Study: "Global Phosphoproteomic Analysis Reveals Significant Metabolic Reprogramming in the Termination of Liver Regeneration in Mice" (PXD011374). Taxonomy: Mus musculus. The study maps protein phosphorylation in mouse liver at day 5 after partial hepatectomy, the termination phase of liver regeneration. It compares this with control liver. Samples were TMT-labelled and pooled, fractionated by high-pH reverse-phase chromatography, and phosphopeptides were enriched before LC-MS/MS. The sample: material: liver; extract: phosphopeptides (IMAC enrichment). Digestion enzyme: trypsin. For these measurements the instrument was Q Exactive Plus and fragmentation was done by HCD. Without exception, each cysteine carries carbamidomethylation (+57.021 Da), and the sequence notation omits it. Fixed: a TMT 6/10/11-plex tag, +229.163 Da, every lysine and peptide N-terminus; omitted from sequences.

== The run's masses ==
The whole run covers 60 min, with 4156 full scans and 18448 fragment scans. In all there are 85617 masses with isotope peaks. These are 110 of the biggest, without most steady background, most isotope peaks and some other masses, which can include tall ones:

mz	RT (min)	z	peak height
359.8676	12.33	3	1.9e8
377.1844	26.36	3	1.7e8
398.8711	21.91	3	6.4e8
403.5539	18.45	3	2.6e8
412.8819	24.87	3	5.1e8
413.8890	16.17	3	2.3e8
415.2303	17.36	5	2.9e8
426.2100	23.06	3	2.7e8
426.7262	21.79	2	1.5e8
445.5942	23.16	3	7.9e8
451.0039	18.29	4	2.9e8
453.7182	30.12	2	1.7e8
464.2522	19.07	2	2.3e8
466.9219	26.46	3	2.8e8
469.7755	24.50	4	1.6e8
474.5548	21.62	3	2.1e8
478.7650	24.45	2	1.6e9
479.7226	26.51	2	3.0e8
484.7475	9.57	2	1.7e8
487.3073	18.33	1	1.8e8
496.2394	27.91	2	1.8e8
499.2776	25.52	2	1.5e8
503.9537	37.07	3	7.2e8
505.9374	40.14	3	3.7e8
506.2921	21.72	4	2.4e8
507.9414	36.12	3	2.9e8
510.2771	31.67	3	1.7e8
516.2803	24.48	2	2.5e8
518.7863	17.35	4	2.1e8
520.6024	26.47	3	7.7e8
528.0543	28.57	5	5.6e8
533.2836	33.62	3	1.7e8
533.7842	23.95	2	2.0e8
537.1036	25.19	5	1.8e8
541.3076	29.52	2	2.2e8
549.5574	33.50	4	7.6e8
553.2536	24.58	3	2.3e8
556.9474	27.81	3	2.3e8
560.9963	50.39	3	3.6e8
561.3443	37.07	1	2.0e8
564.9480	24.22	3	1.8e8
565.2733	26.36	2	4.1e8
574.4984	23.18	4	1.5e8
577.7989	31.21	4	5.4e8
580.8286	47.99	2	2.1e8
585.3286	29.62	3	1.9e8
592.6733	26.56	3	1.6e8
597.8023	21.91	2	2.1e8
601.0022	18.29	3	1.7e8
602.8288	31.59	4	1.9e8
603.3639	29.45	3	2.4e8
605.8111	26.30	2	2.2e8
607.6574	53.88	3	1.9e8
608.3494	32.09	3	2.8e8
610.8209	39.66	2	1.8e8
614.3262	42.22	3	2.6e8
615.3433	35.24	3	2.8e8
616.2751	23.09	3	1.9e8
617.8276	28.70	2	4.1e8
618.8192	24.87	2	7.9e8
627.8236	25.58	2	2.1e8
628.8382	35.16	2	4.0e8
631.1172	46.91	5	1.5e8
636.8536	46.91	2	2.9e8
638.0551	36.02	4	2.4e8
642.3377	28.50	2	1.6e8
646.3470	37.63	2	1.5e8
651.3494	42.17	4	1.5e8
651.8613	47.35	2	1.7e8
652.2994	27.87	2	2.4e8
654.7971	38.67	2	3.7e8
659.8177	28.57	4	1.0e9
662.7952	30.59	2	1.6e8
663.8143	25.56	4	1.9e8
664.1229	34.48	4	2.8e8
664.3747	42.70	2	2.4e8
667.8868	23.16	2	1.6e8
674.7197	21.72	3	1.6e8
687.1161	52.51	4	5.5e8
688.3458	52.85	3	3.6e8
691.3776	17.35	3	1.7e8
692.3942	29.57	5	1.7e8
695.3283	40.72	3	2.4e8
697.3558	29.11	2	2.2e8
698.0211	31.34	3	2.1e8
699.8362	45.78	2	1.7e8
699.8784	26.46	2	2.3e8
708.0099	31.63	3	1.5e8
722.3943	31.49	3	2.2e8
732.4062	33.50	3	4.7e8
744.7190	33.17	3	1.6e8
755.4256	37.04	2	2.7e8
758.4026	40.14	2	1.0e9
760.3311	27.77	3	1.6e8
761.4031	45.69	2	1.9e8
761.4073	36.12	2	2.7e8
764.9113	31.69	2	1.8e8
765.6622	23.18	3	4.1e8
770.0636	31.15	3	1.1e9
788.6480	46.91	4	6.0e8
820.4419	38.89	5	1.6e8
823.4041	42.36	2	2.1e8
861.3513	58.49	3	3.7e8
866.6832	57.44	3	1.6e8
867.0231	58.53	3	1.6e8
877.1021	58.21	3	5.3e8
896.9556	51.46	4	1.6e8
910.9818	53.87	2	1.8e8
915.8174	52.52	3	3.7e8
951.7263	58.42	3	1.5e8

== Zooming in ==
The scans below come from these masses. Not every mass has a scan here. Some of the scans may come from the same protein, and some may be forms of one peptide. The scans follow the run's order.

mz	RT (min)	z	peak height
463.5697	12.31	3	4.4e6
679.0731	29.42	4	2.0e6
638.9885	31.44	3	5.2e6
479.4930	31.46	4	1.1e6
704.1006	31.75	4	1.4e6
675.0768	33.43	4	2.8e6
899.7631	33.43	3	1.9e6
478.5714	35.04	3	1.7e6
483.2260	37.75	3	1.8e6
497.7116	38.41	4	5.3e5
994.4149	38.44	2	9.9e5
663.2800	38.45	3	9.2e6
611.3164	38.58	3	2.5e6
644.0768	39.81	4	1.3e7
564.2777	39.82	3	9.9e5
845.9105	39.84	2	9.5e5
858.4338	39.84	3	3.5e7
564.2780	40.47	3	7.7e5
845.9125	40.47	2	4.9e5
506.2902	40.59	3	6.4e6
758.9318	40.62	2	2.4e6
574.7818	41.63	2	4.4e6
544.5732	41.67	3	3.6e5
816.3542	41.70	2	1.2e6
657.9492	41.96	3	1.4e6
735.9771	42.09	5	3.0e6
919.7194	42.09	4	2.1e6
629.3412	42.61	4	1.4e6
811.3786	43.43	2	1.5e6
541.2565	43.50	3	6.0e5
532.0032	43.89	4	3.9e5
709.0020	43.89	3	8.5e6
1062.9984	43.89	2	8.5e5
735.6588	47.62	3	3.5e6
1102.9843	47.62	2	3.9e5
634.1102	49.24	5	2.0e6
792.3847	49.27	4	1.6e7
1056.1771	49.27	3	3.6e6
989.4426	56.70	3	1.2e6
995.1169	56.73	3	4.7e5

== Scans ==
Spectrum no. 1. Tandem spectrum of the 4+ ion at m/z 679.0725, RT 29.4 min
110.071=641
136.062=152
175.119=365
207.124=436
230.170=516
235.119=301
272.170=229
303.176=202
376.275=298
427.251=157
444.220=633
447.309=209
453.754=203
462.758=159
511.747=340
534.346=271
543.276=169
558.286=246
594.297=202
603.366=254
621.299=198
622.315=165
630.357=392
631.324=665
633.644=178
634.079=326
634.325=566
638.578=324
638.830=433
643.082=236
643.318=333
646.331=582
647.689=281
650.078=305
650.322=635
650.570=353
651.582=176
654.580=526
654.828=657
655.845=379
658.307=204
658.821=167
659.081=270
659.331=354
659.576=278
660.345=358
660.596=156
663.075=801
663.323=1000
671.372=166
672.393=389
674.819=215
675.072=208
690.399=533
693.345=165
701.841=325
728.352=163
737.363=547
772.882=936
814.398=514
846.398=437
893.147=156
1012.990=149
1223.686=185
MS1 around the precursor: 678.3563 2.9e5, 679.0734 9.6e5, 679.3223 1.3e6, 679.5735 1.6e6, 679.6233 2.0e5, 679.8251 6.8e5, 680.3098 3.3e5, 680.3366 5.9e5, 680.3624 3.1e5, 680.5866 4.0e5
Proposed peptides:
1. YRPGYSSSSTSAAM(+15.99)PHSS(+79.97)SAK	likely, 80%
2. YRPGYSSSSTSAAM(+15.99)PHS(+79.97)SSAK	long shot, 5%
3. other	long shot, 15%
Interpreted peaks under the best match: precursor-CH4SO++++ iso1 at 663.323; b13++ at 772.882; precursor-CH4SO++++ at 663.075; precursor-H3PO4++++ iso1 at 654.828; Imm-H at 110.071; b12++ at 737.363; y5-H3PO4 at 690.399; precursor-H3PO4++++ at 654.580; whole tag at 230.170; b14++ at 846.398; y7++ at 511.747; b11++ at 701.841; y1 at 376.275; y3 at 534.346; y4-H3PO4 at 603.366; precursor-NH3++++ at 674.819; y2 at 447.309; precursor-NH3++++ iso1 at 675.072; b12-H2O++ at 728.352; y7-H3PO4++ at 462.758

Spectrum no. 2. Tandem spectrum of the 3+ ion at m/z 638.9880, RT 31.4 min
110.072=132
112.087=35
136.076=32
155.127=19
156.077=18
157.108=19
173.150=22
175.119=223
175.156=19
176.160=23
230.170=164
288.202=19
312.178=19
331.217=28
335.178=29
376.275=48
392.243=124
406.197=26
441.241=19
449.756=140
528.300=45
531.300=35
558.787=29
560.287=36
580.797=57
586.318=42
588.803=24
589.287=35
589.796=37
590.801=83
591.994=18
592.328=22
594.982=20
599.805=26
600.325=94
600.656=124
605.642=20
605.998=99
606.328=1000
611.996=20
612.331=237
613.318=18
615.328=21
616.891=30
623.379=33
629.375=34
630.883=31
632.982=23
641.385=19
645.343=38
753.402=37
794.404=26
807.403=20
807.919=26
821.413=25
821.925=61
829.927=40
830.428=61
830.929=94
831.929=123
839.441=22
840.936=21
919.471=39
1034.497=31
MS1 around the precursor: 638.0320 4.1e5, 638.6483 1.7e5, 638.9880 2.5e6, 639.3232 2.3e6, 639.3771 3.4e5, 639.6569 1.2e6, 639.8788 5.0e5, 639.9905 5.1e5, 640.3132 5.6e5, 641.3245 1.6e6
Proposed peptides:
1. TQS(+79.97)IYDDKNHR	very likely, 95%
Interpreted peaks: precursor-H3PO4+++ at 606.328; y1 at 175.119; whole tag at 230.170; y5++ at 449.756; Imm-H at 110.072; y4++ at 392.243; b10-H3PO4++ at 821.925; b3-H3PO4 at 528.300; b6-H3PO4 at 919.471; y8++ at 645.343; b9-H3PO4++ at 753.402; Imm-R-NH3 at 112.087; Imm-Y at 136.076; b7-H3PO4 at 1034.497; b1 at 331.217; y7++ at 588.803; precursor-H2O+++ at 632.982; y1-H2O at 157.108; y5-NH3++ at 441.241; y2 at 312.178; b4-H3PO4 at 641.385

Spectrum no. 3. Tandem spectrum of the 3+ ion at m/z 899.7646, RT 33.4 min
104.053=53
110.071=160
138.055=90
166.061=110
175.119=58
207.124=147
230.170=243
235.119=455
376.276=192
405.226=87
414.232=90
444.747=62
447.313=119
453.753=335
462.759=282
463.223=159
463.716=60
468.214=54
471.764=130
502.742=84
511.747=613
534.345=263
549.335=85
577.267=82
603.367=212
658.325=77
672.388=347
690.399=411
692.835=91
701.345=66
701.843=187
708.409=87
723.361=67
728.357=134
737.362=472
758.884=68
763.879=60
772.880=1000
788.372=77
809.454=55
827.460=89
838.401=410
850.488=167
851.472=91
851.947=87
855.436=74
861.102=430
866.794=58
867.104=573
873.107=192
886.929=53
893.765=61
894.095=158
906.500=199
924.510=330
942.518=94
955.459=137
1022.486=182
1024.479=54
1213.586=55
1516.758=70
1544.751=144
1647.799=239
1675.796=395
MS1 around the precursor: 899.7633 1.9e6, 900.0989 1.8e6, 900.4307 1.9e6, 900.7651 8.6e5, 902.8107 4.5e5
Proposed peptides:
1. YRPGYSSSSTSAAMPHSS(+79.97)SAK	very likely, 95%
Interpreted peaks: b13++ at 772.880; y7++ at 511.747; precursor-H3PO4+++ at 867.104; b12++ at 737.362; PH internal at 235.119; y5-H3PO4 at 690.399; b14++ at 838.401; b14 at 1675.796; y7-H3PO4 at 924.510; y7-H3PO4++ at 462.759; y3 at 534.345; whole tag at 230.170; a14 at 1647.799; y4-H3PO4 at 603.367; y1 at 376.276; b11++ at 701.843; y7 at 1022.486; Imm-H at 110.071; y6++ at 463.223; precursor-NH3+++ at 894.095; PH-CO internal at 207.124; b13 at 1544.751; b16++ at 955.459; b12-H2O++ at 728.357; y2 at 447.313; b11-H2O++ at 692.835; y6-H3PO4++ at 414.232; y6-H3PO4 at 827.460; b2 at 549.335; y7-H2O++ at 502.742; y8++ at 577.267; b10++ at 658.325; y5 at 788.372; a13 at 1516.758; y4 at 701.345; precursor-H2O+++ at 893.765; b13-H2O++ at 763.879; Imm-M at 104.053; b15++ at 886.929

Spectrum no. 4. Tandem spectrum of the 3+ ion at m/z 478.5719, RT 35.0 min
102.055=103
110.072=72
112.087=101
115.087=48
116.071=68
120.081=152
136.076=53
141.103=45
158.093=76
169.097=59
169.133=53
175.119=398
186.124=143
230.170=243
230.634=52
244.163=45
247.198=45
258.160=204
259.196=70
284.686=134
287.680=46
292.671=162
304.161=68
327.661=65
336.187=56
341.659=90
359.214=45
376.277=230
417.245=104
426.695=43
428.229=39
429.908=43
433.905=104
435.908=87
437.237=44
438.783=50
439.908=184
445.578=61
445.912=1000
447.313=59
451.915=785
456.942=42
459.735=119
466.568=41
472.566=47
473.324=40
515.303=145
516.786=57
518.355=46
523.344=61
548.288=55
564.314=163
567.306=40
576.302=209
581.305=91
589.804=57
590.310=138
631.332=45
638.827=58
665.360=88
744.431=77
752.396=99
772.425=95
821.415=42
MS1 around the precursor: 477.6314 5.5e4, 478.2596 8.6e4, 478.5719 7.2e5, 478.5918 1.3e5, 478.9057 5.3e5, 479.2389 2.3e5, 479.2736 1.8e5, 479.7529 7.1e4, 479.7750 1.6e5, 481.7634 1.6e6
Proposed peptides:
1. ERS(+79.97)STFLER	near certain, 98%
Interpreted peaks: precursor-H3PO4+++ at 445.912; y1 at 175.119; whole tag at 230.170; b2++ at 258.160; y4 at 564.314; b3-H3PO4++ at 292.671; Imm-F at 120.081; y3 at 417.245; Imm-E at 102.055; Imm-R-NH3 at 112.087; y6 at 752.396; b8-H3PO4++ at 581.305; b3++ at 341.659; y5 at 665.360; y1-NH3 at 158.093; y2 at 304.161; b7-H3PO4++ at 516.786; b4-H3PO4++ at 336.187; precursor-H2O+++ at 472.566; b1 at 359.214; b5-H2O++ at 426.695; y7-H3PO4 at 821.415

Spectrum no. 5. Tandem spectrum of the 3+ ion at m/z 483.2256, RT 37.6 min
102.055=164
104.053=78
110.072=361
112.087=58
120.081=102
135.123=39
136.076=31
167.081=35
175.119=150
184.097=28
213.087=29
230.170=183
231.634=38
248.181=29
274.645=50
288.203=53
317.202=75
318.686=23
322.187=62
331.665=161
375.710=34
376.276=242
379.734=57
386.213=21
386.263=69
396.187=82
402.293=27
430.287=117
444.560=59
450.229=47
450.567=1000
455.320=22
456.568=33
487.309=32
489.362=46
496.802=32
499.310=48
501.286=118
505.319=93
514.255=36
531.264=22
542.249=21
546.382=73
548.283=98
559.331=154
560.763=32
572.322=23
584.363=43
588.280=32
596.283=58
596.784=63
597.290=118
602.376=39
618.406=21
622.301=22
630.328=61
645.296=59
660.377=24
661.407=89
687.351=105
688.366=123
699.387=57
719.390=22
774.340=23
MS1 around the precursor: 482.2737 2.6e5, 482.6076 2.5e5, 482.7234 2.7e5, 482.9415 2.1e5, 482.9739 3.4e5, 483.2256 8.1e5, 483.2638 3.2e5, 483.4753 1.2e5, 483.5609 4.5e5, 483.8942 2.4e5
Proposed peptides:
1. SLEEMS(+79.97)MRR	toss-up, 60%
2. other	toss-up, 40%
Interpreted peaks: precursor-H3PO4+++ at 450.567; whole tag at 230.170; Imm-E at 102.055; y5-H3PO4++ at 331.665; b3 at 559.331; y1 at 175.119; b4 at 688.366; b2 at 430.287; y6-H3PO4++ at 396.187; Imm-M at 104.053; b1 at 317.202; Imm-R-NH3 at 112.087; y3++ at 231.634; a2 at 402.293; a4 at 660.377

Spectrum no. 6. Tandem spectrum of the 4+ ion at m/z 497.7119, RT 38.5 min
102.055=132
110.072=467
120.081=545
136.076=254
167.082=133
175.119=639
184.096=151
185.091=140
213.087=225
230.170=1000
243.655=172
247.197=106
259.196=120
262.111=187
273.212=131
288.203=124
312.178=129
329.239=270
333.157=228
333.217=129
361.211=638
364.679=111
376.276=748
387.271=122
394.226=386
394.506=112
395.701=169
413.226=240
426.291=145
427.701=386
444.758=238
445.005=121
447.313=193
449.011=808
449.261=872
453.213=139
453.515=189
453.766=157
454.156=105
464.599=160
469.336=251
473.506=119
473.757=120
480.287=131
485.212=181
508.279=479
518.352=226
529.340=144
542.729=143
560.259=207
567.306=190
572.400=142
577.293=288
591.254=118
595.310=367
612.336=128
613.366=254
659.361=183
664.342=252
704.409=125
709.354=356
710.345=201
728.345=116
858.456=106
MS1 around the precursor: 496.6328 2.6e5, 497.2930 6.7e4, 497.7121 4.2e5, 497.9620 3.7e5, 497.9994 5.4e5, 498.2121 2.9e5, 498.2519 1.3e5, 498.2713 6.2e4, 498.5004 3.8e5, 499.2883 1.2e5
Proposed peptides:
1. MFSNPDN(+0.98)GS(+79.97)PAM(+15.99)THR	very likely, 90%
Interpreted peaks: whole tag at 230.170; y1 at 175.119; b1 at 361.211; Imm-F at 120.081; b2 at 508.279; Imm-H at 110.072; y8-H3PO4++ at 427.701; b3 at 595.310; b4 at 709.354; y3 at 413.226; y4 at 560.259; y6-H2O at 710.345; y9-H3PO4++ at 485.212; y10-H3PO4++ at 542.729; a2 at 480.287; y2 at 312.178; a1 at 333.217; y11-H3PO4++ at 591.254; y6 at 728.345; y6++ at 364.679

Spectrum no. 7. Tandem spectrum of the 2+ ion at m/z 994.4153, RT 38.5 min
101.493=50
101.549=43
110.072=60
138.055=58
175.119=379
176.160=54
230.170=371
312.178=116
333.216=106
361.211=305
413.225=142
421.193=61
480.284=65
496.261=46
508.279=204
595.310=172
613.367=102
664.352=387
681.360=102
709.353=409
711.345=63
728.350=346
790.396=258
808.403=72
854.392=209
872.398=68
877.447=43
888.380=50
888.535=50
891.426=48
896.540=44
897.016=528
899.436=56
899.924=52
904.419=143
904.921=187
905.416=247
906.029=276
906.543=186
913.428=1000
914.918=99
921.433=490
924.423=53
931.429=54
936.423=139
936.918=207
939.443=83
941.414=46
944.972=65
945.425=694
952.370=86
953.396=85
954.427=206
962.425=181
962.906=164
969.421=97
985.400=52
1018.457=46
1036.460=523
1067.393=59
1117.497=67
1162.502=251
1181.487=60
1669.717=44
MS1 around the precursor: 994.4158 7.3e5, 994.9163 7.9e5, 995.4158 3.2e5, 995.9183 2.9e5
The same neutral mass as scan 6, at another charge and at about the same time. The peaks in common include that scan's b1, b2, b3, b4, y1, y2, y3 and y6.
Proposed peptides:
1. MFSNPDN(+0.98)GS(+79.97)PAM(+15.99)THR	very likely, 90%
Interpreted peaks: precursor-H3PO4++ at 945.425; b7 at 1036.460; b6 at 921.433; b4 at 709.353; y6-CH4SO at 664.352; y1 at 175.119; whole tag at 230.170; y6 at 728.350; b1 at 361.211; b9-H3PO4 at 1162.502; y8-H3PO4 at 854.392; b2 at 508.279; b3 at 595.310; y3 at 413.225; y2 at 312.178; a1 at 333.216; a4 at 681.360; y9-H3PO4 at 969.421; y8 at 952.370; a2 at 480.284; Imm-H at 110.072; y9 at 1067.393; precursor-H2O++ at 985.400; y4-CH4SO at 496.261; b7-H2O at 1018.457

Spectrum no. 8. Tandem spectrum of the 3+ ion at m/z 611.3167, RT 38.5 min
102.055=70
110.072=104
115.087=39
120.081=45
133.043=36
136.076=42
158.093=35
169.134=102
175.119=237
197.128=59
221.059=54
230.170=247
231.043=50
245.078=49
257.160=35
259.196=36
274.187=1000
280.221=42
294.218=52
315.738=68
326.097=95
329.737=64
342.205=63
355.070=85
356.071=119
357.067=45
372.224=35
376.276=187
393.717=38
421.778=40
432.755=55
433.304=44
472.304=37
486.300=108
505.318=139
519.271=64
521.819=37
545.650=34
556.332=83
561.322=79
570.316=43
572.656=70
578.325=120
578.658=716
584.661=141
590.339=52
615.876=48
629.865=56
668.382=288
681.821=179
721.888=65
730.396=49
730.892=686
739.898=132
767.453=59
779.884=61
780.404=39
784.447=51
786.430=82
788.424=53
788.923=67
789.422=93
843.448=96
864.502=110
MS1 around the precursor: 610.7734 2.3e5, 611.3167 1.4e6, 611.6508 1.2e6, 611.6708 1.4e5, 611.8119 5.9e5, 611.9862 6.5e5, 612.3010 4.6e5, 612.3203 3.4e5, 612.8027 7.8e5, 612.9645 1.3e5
Proposed peptides:
1. KAPSEAS(+79.97)FSDVR	very likely, 95%
Interpreted peaks: y2 at 274.187; precursor-H3PO4+++ at 578.658; b10-H3PO4++ at 730.892; whole tag at 230.170; y1 at 175.119; b5++ at 486.300; b7-H3PO4++ at 556.332; Imm-E at 102.055; b2++ at 329.737; b10++ at 779.884; b8-H3PO4++ at 629.865; b1++ at 294.218; Imm-F at 120.081; b4++ at 421.778; b6++ at 521.819; y2-NH3 at 257.160; y1-NH3 at 158.093

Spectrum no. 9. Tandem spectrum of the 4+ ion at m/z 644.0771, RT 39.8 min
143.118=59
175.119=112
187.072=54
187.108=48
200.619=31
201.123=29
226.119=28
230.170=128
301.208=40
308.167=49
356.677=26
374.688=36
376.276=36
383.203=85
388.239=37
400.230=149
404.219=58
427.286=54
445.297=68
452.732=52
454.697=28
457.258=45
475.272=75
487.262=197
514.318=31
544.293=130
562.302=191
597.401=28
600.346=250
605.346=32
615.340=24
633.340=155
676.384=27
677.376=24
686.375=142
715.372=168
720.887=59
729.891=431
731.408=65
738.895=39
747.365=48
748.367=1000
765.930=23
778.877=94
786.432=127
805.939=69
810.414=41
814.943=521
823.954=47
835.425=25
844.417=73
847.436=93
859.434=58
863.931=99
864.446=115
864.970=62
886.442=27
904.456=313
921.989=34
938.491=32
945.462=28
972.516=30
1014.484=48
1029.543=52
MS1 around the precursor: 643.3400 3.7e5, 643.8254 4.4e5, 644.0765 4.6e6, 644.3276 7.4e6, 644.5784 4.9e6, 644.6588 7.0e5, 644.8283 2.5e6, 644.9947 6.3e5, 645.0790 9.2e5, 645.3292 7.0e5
Proposed peptides:
1. ASSSADVGISKS(+79.97)TEDLSPQR	very likely, 95%
Interpreted peaks: b6 at 748.367; y13-H3PO4++ at 814.943; y11-H3PO4++ at 729.891; b8 at 904.456; y5 at 600.346; y4 at 487.262; b4 at 562.302; y6 at 715.372; b5 at 633.340; y3 at 400.230; y10-H3PO4++ at 686.375; b4-H2O at 544.293; whole tag at 230.170; y12-H3PO4++ at 786.432; y1 at 175.119; y13++ at 863.931; y11++ at 778.877; b7 at 847.436; y3-NH3 at 383.203; b3 at 475.272; y7 at 844.417; SK internal at 445.297; AD internal at 187.072; SK-H2O internal at 427.286; y9-H3PO4 at 1014.484; b3-H2O at 457.258; b1 at 301.208; b2 at 388.239; y15-H3PO4++ at 921.989; a5 at 605.346; b15-H3PO4++ at 938.491; y3++ at 200.619; IS internal at 201.123; y8 at 945.462; PQ internal at 226.119; b8-H2O at 886.442; y12++ at 835.425; b12-H3PO4++ at 765.930

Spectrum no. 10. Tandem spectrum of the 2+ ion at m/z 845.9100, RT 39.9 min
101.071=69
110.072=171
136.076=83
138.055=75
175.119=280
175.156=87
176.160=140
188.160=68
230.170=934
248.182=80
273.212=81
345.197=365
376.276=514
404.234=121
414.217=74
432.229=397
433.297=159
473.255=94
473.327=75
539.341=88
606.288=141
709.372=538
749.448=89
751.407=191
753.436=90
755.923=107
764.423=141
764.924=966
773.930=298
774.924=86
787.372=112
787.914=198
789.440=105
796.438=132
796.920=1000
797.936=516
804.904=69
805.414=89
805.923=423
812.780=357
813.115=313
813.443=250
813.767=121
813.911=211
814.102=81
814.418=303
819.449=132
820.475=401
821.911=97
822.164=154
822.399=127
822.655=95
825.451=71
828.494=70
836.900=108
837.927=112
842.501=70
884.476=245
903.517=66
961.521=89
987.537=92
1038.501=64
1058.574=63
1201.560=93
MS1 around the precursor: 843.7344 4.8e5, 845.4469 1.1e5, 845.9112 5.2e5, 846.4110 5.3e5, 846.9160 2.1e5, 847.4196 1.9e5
Proposed peptides:
1. DSPPT(+79.97)PTM(+15.99)YK	very likely, 95%
Interpreted peaks: precursor-H3PO4++ at 796.920; whole tag at 230.170; b5-H3PO4 at 709.372; y1 at 376.276; y5-CH4SO at 820.475; b2 at 432.229; b1 at 345.197; precursor-CH4SO++ iso1 at 814.418; y5 at 884.476; precursor-CH4SO++ at 813.911; a2 at 404.234; precursor-H2O++ at 836.900; y2 at 539.341; Imm-Y at 136.076; b2-H2O at 414.217

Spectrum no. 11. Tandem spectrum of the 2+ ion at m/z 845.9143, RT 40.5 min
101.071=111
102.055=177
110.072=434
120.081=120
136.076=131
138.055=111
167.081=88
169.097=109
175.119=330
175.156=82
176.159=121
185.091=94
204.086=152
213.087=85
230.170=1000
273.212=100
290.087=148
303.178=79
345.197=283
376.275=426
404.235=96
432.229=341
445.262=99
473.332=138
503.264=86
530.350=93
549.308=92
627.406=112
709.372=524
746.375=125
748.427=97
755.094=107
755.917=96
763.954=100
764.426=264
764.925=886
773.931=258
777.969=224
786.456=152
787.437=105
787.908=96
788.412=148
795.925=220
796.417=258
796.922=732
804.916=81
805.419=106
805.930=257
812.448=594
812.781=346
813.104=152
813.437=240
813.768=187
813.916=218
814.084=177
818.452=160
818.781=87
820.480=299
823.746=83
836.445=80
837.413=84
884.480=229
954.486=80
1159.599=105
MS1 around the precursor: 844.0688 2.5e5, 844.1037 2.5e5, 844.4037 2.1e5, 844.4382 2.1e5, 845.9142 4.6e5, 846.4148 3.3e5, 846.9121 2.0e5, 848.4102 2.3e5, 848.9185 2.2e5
Same precursor as scan 10. Shared peaks include that scan's b1, b2, y1 and y5.
Proposed peptides:
1. DSPPT(+79.97)PTM(+15.99)YK	near certain, 98%
Interpreted peaks: whole tag at 230.170; precursor-H3PO4++ at 796.922; b5-H3PO4 at 709.372; y1 at 376.275; b2 at 432.229; y5-CH4SO at 820.480; b1 at 345.197; y5 at 884.480; precursor-CH4SO++ at 813.916; Imm-Y at 136.076; a2 at 404.235

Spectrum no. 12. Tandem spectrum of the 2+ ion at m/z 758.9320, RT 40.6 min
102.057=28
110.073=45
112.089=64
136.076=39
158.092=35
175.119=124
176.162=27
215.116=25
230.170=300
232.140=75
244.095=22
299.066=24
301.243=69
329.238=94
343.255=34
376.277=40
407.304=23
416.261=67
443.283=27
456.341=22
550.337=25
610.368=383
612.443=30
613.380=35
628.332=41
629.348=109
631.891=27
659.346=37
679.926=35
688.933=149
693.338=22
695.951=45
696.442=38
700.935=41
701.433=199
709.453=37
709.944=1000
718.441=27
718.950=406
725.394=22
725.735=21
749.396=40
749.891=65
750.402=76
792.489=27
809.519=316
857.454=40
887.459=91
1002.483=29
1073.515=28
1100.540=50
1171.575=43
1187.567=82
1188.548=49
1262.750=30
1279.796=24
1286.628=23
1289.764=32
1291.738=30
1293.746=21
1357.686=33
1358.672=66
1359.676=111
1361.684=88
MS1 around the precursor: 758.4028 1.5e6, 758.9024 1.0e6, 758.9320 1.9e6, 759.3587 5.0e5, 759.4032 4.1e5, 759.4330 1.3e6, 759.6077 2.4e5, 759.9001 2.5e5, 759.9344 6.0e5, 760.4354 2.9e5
Proposed peptides:
1. LLRQS(+79.97)PPLAGR	near certain, 99%
Interpreted peaks: precursor-H3PO4++ at 709.944; y6 at 610.368; b5-H3PO4 at 809.519; whole tag at 230.170; y1 at 175.119; y2 at 232.140; y4 at 416.261; y1-NH3 at 158.092; b1 at 343.255; b3 at 612.443; y2-NH3 at 215.116; b2 at 456.341
Further peaks fit a co-eluting peptide: VNADEVGGEALGR [z=2] - b2 at 443.283; b4 at 629.348; y7 at 659.346; b6 at 857.454; y9 at 887.459; y10 at 1002.483; b9 at 1100.540; b10 at 1171.575; y12 at 1187.567

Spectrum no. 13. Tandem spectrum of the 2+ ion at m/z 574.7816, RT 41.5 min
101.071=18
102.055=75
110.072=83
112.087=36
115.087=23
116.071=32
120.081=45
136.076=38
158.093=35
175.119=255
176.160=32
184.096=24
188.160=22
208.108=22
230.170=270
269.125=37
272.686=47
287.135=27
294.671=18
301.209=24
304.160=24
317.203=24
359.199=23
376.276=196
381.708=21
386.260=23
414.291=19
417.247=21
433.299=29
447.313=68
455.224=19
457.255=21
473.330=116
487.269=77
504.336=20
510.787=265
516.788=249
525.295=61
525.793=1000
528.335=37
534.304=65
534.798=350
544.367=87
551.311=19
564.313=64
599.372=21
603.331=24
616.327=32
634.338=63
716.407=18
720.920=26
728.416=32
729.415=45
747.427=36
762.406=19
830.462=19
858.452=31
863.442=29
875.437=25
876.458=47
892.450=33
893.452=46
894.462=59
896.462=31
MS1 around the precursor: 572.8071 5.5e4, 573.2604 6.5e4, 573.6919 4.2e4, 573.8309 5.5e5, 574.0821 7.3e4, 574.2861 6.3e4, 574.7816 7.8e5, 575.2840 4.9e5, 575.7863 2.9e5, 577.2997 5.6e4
Relative to scan 4, this peptide measures about 285.15 Da lighter. The peaks in common include that scan's y1, y2, y3 and y4.
Proposed peptides:
1. SS(+79.97)TFLER	toss-up, 55%
2. SST(+79.97)FLER	toss-up, 40%
3. S(+79.97)STFLER	long shot, 5%
Interpreted peaks under the best match: precursor-H3PO4++ at 525.793; whole tag at 230.170; y1 at 175.119; b3-H3PO4 at 487.269; Imm-E at 102.055; y4 at 564.313; b4-H3PO4 at 634.338; b6-H3PO4 at 876.458; Imm-F at 120.081; Imm-R-NH3 at 112.087; b5-H3PO4 at 747.427; y1-NH3 at 158.093; y2-NH3 at 287.135; b1 at 317.203; y2 at 304.160; y3 at 417.247

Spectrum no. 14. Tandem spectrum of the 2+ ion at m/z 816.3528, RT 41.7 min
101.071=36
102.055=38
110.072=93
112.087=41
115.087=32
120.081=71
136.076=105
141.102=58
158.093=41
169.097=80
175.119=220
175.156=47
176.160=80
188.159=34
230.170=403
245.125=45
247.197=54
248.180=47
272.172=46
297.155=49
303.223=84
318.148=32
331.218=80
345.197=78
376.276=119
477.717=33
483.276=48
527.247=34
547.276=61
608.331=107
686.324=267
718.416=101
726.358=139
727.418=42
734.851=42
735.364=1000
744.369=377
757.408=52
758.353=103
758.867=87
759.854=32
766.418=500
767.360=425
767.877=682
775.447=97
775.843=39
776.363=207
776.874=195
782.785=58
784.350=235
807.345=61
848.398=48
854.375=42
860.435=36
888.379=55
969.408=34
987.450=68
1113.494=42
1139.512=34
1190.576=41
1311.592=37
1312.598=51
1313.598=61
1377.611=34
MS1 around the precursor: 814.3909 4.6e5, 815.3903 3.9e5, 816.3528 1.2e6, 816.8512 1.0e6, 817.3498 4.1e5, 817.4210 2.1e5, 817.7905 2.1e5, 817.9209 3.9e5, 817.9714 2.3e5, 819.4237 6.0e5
Proposed peptides:
1. TM(+15.99)S(+79.97)VSDFNYSR	near certain, 98%
Interpreted peaks: precursor-H3PO4++ at 767.360; whole tag at 230.170; y5 at 686.324; precursor-CH4SO++ at 784.350; y1 at 175.119; Imm-Y at 136.076; a1 at 303.223; b1 at 331.218; Imm-F at 120.081; y8 at 987.450; b3-H3PO4 at 547.276; precursor-H2O++ at 807.345; y7 at 888.379; b6-H3PO4 at 848.398; y2-NH3 at 245.125; y1-NH3 at 158.093; Imm-R-NH3 at 112.087

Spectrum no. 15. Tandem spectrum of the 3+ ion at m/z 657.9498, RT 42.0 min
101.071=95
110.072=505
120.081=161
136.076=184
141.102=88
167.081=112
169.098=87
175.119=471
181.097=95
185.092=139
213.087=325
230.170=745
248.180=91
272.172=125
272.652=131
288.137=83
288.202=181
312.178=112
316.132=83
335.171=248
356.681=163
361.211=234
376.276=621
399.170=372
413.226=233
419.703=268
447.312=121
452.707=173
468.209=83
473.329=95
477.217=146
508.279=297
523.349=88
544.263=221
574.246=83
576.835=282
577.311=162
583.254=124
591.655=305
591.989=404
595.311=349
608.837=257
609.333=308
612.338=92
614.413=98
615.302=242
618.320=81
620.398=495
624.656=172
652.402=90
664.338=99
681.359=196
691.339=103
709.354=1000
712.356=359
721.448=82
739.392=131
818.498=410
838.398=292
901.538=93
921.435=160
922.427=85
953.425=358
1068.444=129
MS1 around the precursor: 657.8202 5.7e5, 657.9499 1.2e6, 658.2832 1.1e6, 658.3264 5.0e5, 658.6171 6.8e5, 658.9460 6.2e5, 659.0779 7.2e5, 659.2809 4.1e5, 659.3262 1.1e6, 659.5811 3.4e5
Against scan 7, the neutral mass is about 15.99 Da lighter. The peaks in common include scan 7's b1, b2, b3, b4, b6, y1, y2 and y3. Shifted by that mass: that scan's y6 to 712.356.
Proposed peptides:
1. MFSNPDN(+0.98)GS(+79.97)PAMTHR	very likely, 90%
Interpreted peaks: b4 at 709.354; whole tag at 230.170; Imm-H at 110.072; y1 at 175.119; y6 at 712.356; y9-H3PO4 at 953.425; b3 at 595.311; PD internal at 213.087; b2 at 508.279; y8-H3PO4 at 838.398; y8-H3PO4++ at 419.703; y5 at 615.302; b1 at 361.211; y3 at 413.226; y4 at 544.263; a4 at 681.359; y6++ at 356.681; Imm-F at 120.081; b6 at 921.435; y9-H3PO4++ at 477.217; PD-CO internal at 185.092; y10-H3PO4 at 1068.444; y11-H3PO4++ at 583.254; y2 at 312.178; b4-H2O at 691.339; PA-CO internal at 141.102; PA internal at 169.098

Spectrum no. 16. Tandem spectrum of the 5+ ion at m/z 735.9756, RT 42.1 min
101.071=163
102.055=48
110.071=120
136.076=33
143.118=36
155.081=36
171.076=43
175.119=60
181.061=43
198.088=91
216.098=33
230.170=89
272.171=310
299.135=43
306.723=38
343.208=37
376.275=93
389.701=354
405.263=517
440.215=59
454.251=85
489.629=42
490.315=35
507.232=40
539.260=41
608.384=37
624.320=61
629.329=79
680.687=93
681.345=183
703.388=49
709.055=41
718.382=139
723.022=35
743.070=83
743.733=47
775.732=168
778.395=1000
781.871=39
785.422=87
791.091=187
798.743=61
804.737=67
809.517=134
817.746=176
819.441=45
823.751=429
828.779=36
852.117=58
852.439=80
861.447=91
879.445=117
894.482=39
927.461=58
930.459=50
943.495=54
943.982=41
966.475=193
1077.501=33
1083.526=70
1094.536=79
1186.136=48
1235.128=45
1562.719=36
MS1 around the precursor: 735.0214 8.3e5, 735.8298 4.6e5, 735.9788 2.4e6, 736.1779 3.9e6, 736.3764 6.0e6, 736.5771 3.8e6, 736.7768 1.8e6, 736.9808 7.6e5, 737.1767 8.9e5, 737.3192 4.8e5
Proposed peptides:
1. LLRQS(+79.97)PPLAGREEEPGLGDSGIQSTPGSGHAPR	near certain, 99%
Interpreted peaks: y8 at 778.395; b5-H3PO4++ at 405.263; b21+++ at 823.751; y8++ at 389.701; y2 at 272.171; y10 at 966.475; y7 at 681.345; b19+++ at 775.732; Imm-Q at 101.071; b17+++ at 718.382; b5-H3PO4 at 809.517; Imm-H at 110.071; y9 at 879.445; b16+++ at 680.687; b22+++ at 861.447; QS-H2O internal at 198.088; whole tag at 230.170; b5++ at 454.251; y11 at 1094.536; b14+++ at 629.329; b20+++ at 804.737; y6 at 624.320; y1 at 175.119; PGLGD internal at 440.215; b14++ at 943.495; Imm-E at 102.055; b21-H3PO4++ at 1186.136; b21++ at 1235.128; PGSG internal at 299.135; y11-NH3++ at 539.260; PGSGHA internal at 507.232; b3++ at 306.723; y3 at 343.208; PG internal at 155.081; y11-NH3 at 1077.501; QS internal at 216.098

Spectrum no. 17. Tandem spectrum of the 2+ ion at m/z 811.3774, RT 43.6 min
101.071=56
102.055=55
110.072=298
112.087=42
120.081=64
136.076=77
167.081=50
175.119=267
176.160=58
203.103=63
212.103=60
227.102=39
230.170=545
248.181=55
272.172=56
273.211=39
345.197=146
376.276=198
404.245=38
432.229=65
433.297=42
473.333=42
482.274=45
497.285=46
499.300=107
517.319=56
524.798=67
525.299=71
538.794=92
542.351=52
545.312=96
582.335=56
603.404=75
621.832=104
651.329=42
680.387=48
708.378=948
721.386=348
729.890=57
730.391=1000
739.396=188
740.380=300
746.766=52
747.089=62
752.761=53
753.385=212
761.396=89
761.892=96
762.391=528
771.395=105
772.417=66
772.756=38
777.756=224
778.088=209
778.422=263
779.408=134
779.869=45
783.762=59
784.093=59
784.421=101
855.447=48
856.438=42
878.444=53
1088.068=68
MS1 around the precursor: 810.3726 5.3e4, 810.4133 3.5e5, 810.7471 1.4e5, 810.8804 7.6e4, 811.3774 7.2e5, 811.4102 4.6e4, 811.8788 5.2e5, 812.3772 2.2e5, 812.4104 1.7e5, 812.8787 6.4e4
Proposed peptides:
1. DSLYTS(+79.97)M(+15.99)PNLR	very likely, 85%
2. DSLYT(+79.97)SM(+15.99)PNLR	long shot, 15%
Interpreted peaks under the best match: b4 at 708.378; whole tag at 230.170; precursor-H3PO4++ at 762.391; y1 at 175.119; b1 at 345.197; y4 at 499.300; b3 at 545.312; Imm-Y at 136.076; b2 at 432.229; a3 at 517.319; y5-CH4SO at 582.335; b6-H3PO4 at 878.444; y4-NH3 at 482.274; Imm-R-NH3 at 112.087

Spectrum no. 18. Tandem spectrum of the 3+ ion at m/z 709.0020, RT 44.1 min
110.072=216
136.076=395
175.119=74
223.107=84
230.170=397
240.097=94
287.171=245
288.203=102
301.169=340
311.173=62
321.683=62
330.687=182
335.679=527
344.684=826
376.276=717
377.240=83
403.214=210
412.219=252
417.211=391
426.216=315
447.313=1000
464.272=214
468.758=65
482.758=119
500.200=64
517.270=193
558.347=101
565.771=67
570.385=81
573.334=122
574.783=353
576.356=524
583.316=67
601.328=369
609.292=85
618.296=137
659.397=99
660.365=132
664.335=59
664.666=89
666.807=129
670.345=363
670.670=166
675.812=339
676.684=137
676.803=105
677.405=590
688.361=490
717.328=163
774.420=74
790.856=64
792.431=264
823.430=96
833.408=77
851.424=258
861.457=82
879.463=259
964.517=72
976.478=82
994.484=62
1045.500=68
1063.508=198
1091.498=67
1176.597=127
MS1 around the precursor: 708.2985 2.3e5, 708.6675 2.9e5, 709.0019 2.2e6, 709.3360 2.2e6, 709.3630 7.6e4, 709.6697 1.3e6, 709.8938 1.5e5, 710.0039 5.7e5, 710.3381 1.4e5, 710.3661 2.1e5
Proposed peptides:
1. FSHSYLS(+79.97)DSDTEAK	near certain, 99%
Interpreted peaks: y2 at 447.313; b4++ at 344.684; y1 at 376.276; y4 at 677.405; b4-H2O++ at 335.679; y3 at 576.356; b4 at 688.361; whole tag at 230.170; Imm-Y at 136.076; b5-H2O++ at 417.211; b3 at 601.328; b4-H2O at 670.345; b8-H3PO4++ at 574.783; b3++ at 301.169; b10-H3PO4++ at 675.812; b5++ at 426.216; y5 at 792.431; y6 at 879.463; b5 at 851.424; Imm-H at 110.072; b2 at 464.272; y8-H3PO4 at 1063.508; b7-H3PO4++ at 517.270; b9-H3PO4++ at 618.296; a4 at 660.365; y9-H3PO4 at 1176.597; a3 at 573.334; b6++ at 482.758; y3-H2O at 558.347; y4-H2O at 659.397; a5 at 823.430; b1 at 377.240; y6-H2O at 861.457; y7-H2O at 976.478; b5-H2O at 833.408; y5-H2O at 774.420; b6 at 964.517; b3-H2O at 583.316; b12-H3PO4++ at 790.856; y7 at 994.484

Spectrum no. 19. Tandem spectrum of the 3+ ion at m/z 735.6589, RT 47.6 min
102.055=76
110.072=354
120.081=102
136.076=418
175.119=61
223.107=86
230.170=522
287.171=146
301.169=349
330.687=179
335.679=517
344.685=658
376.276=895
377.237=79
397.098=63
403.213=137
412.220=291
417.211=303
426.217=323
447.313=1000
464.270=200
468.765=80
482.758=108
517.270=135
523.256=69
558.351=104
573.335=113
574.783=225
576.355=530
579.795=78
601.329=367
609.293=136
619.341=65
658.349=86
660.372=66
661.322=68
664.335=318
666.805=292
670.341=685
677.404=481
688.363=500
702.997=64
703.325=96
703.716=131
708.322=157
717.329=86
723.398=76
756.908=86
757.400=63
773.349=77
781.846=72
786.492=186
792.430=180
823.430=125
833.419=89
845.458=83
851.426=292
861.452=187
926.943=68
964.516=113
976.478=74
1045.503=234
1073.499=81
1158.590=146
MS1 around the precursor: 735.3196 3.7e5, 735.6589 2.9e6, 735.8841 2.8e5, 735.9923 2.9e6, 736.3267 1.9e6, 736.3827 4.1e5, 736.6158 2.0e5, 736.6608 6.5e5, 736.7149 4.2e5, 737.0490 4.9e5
Against scan 18, the neutral mass is about 79.97 Da heavier. The peaks in common include scan 18's b5++, b6, b6++, y1, y2, y3, y4 and y5.
Proposed peptides:
1. FSHSYLS(+79.97)DS(+79.97)DTEAK	near certain, 99%
Interpreted peaks: y2 at 447.313; y1 at 376.276; b4++ at 344.685; y3 at 576.355; whole tag at 230.170; b4-H2O++ at 335.679; b4 at 688.363; y4 at 677.404; Imm-Y at 136.076; b3 at 601.329; Imm-H at 110.072; b3++ at 301.169; b5++ at 426.217; b5-H2O++ at 417.211; b5 at 851.426; b8-H3PO4++ at 574.783; b2 at 464.270; y6-H3PO4 at 861.452; y5 at 792.430; b7-H3PO4++ at 517.270; a5 at 823.430; a3 at 573.335; b6 at 964.516; b6++ at 482.758; y3-H2O at 558.351; Imm-F at 120.081; precursor-H3PO4+++ iso1 at 703.325; b5-H2O at 833.419; b1 at 377.237; Imm-E at 102.055; y7-H3PO4 at 976.478; y4-NH3 at 660.372; precursor-H3PO4+++ at 702.997

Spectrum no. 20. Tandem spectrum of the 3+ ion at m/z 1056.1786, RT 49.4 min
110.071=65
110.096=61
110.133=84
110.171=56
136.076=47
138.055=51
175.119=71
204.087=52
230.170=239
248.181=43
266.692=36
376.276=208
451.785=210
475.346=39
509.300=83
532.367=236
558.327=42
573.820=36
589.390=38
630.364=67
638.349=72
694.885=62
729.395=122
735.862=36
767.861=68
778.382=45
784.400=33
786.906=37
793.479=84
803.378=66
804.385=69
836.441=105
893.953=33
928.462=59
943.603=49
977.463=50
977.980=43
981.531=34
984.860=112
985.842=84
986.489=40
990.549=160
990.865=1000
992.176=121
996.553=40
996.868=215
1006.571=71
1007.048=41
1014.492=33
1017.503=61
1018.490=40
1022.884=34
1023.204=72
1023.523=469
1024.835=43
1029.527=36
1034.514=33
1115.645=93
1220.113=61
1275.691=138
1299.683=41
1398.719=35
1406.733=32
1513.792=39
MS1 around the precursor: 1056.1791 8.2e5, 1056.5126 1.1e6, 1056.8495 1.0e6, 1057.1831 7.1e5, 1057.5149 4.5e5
Proposed peptides:
1. NKLEGDS(+79.97)DVDS(+79.97)ELEDRVDGVK	near certain, 99%
Interpreted peaks: precursor-H3PO4+++ at 1023.523; whole tag at 230.170; y3 at 532.367; y6++ at 451.785; y1 at 376.276; y11-H3PO4++ at 729.395; y13-H3PO4++ at 836.441; b6 at 1115.645; y7++ at 509.300; y9++ at 630.364; y10++ at 694.885; y15-H3PO4++ at 977.463; b4 at 943.603; y11++ at 778.382; b6++ at 558.327; y2 at 475.346; b10-H3PO4 at 1513.792; y12-H3PO4++ at 786.906; y8++ at 573.820; y14-H3PO4++ at 893.953

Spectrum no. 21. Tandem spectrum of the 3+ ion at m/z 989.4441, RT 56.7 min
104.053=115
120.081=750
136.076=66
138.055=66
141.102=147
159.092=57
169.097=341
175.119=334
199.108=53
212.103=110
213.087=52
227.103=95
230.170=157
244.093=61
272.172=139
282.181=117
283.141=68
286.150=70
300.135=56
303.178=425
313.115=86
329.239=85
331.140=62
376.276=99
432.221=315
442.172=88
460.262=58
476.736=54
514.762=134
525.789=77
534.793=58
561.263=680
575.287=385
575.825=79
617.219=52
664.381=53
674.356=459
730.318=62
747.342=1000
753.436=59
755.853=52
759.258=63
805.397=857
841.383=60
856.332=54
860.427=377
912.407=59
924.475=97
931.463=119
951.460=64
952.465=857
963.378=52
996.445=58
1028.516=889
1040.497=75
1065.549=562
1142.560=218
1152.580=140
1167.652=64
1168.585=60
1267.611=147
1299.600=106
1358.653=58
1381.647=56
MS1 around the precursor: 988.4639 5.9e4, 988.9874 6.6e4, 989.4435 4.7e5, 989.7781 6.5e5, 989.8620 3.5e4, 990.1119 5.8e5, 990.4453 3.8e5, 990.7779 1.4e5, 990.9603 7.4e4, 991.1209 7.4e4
Proposed peptides:
1. TEDVMFISDNES(+79.97)FNPALWEEQR	near certain, 99%
Interpreted peaks: y5 at 747.342; y8 at 1028.516; b5 at 805.397; b6 at 952.465; Imm-F at 120.081; y4 at 561.263; b7 at 1065.549; b4 at 674.356; y2 at 303.178; b3 at 575.287; y6 at 860.427; PA internal at 169.097; y1 at 175.119; y3 at 432.221; y9 at 1142.560; whole tag at 230.170; b9 at 1267.611; PA-CO internal at 141.102; b8 at 1152.580; y8++ at 514.762; y7 at 931.463; PAL internal at 282.181; Imm-M at 104.053; NP internal at 212.103; a6 at 924.475; y2-NH3 at 286.150; NPA internal at 283.141; y5-NH3 at 730.318; NE internal at 244.093; b2 at 460.262; y11-H3PO4 at 1358.653; Imm-W at 159.092; b10 at 1381.647

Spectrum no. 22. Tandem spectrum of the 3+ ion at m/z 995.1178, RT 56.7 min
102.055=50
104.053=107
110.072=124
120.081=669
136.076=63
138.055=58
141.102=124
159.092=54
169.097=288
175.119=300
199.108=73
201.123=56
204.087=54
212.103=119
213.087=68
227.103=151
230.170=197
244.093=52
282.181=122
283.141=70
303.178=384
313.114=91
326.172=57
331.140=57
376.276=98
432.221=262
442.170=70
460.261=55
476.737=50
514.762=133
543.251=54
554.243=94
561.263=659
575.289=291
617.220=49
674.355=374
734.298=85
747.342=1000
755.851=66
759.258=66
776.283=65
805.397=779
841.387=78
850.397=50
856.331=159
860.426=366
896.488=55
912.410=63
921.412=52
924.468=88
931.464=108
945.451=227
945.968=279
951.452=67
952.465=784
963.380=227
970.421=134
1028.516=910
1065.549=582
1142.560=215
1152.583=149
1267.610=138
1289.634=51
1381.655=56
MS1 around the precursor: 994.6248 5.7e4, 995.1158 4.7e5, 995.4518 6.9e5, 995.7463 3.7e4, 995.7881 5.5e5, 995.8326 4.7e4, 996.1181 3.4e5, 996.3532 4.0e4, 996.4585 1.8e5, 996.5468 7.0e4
Proposed peptides:
1. TEDVM(+15.99)FIS(+79.97)DNESFNPALWEEQR via the M+1 peak	toss-up, 45%
2. TEDVMFIS(+79.97)DNESFNP(+15.99)ALWEEQR via the M+1 peak	long shot, 30%
3. TEDVM(+15.99)FISDNES(+79.97)FNPALWEEQR via the M+1 peak	long shot, 20%
4. TEDVM(+15.99)FIS(+79.97)DN(+0.98)ESFNPALWEEQR	long shot, 5%
Interpreted peaks under the best match: y5 at 747.342; y8 at 1028.516; Imm-F at 120.081; y4 at 561.263; y2 at 303.178; b4 at 674.355; y6 at 860.426; y1 at 175.119; b3 at 575.289; PA internal at 169.097; y3 at 432.221; y9 at 1142.560; whole tag at 230.170; y8++ at 514.762; PA-CO internal at 141.102; PAL internal at 282.181; NP internal at 212.103; y7 at 931.464; Imm-M at 104.053; NPA internal at 283.141; b2 at 460.261; Imm-W at 159.092; y4-H2O at 543.251; NE internal at 244.093; y10 at 1289.634; Imm-E at 102.055

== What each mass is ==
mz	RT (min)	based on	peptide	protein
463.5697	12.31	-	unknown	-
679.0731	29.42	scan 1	YRPGYSSSSTSAAM(+15.99)PHSS(+79.97)SAK (site uncertain)	Zdhhc5
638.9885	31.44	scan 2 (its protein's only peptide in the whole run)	TQS(+79.97)IYDDKNHR	Slc1a2 (rests on one peptide)
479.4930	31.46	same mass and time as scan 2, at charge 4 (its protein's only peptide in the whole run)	TQS(+79.97)IYDDKNHR	Slc1a2 (rests on one peptide)
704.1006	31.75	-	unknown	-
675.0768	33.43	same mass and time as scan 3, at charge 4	YRPGYSSSSTSAAMPHSS(+79.97)SAK	Zdhhc5
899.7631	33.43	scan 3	YRPGYSSSSTSAAMPHSS(+79.97)SAK	Zdhhc5
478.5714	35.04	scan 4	ERS(+79.97)STFLER	Slc4a4
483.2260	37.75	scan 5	SLEEMS(+79.97)MRR (uncertain)	Myo18a, if the peptide is right
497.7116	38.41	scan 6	MFSNPDN(+0.98)GS(+79.97)PAM(+15.99)THR	Slc4a4
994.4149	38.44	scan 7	MFSNPDN(+0.98)GS(+79.97)PAM(+15.99)THR	Slc4a4
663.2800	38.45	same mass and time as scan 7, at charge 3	MFSNPDN(+0.98)GS(+79.97)PAM(+15.99)THR	Slc4a4
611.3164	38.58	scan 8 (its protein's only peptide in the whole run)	KAPSEAS(+79.97)FSDVR	Cog3 (rests on one peptide)
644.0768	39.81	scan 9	ASSSADVGISKS(+79.97)TEDLSPQR	Erbin
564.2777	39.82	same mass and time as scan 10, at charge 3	DSPPT(+79.97)PTM(+15.99)YK	Zdhhc5
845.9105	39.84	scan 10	DSPPT(+79.97)PTM(+15.99)YK	Zdhhc5
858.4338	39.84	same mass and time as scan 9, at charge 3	ASSSADVGISKS(+79.97)TEDLSPQR	Erbin
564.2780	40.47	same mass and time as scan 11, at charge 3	DSPPT(+79.97)PTM(+15.99)YK	Zdhhc5
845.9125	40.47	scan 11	DSPPT(+79.97)PTM(+15.99)YK	Zdhhc5
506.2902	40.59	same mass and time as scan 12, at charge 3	LLRQS(+79.97)PPLAGR	Zdhhc5
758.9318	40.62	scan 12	LLRQS(+79.97)PPLAGR	Zdhhc5
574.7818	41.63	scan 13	SS(+79.97)TFLER (site uncertain)	Slc4a4
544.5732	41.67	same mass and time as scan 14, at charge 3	TM(+15.99)S(+79.97)VSDFNYSR	Erbin
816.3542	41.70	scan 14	TM(+15.99)S(+79.97)VSDFNYSR	Erbin
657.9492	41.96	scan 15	MFSNPDN(+0.98)GS(+79.97)PAMTHR	Slc4a4
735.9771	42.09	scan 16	LLRQS(+79.97)PPLAGREEEPGLGDSGIQSTPGSGHAPR	Zdhhc5
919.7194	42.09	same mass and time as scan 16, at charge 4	LLRQS(+79.97)PPLAGREEEPGLGDSGIQSTPGSGHAPR	Zdhhc5
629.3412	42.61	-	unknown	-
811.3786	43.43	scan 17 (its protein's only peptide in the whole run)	DSLYTS(+79.97)M(+15.99)PNLR (site uncertain)	Adgrl2 (rests on one peptide)
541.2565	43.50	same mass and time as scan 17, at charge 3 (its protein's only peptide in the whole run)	DSLYTS(+79.97)M(+15.99)PNLR (site uncertain)	Adgrl2 (rests on one peptide)
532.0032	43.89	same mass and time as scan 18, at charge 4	FSHSYLS(+79.97)DSDTEAK	Myo18a
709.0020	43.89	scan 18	FSHSYLS(+79.97)DSDTEAK	Myo18a
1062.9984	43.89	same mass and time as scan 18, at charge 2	FSHSYLS(+79.97)DSDTEAK	Myo18a
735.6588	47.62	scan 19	FSHSYLS(+79.97)DS(+79.97)DTEAK	Myo18a
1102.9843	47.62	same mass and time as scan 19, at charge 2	FSHSYLS(+79.97)DS(+79.97)DTEAK	Myo18a
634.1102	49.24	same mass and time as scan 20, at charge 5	NKLEGDS(+79.97)DVDS(+79.97)ELEDRVDGVK	Myo18a
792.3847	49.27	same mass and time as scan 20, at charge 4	NKLEGDS(+79.97)DVDS(+79.97)ELEDRVDGVK	Myo18a
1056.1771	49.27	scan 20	NKLEGDS(+79.97)DVDS(+79.97)ELEDRVDGVK	Myo18a
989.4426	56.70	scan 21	TEDVMFISDNES(+79.97)FNPALWEEQR	Erbin
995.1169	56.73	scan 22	TEDVM(+15.99)FIS(+79.97)DNESFNPALWEEQR via the M+1 peak (modification uncertain)	Erbin

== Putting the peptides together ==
- Scans 1, 3, 10, 11, 12 and 16: 4 peptides of Palmitoyltransferase ZDHHC5 (Zdhhc5, Q8VDZ4). These scans cover residues 344-374 and 550-582 of its 715 residues.
- Scans 4, 6, 7, 13 and 15: 3 peptides of Electrogenic sodium bicarbonate cotransporter 1 (Slc4a4, O88343). These scans cover residues 237-251 and 1067-1075 of its 1079 residues.
- Scans 9, 14, 21 and 22: 3 peptides of Erbin (Erbin, Q80TH2). These scans cover residues 433-454, 838-857 and 1148-1158 of its 1402 residues.
- Scans 18, 19 and 20: 2 peptides of Unconventional myosin-XVIIIa (Myo18a, Q9JMH9). These scans cover residues 1960-1980 and 2031-2044 of its 2050 residues. Scan 5 may belong here too.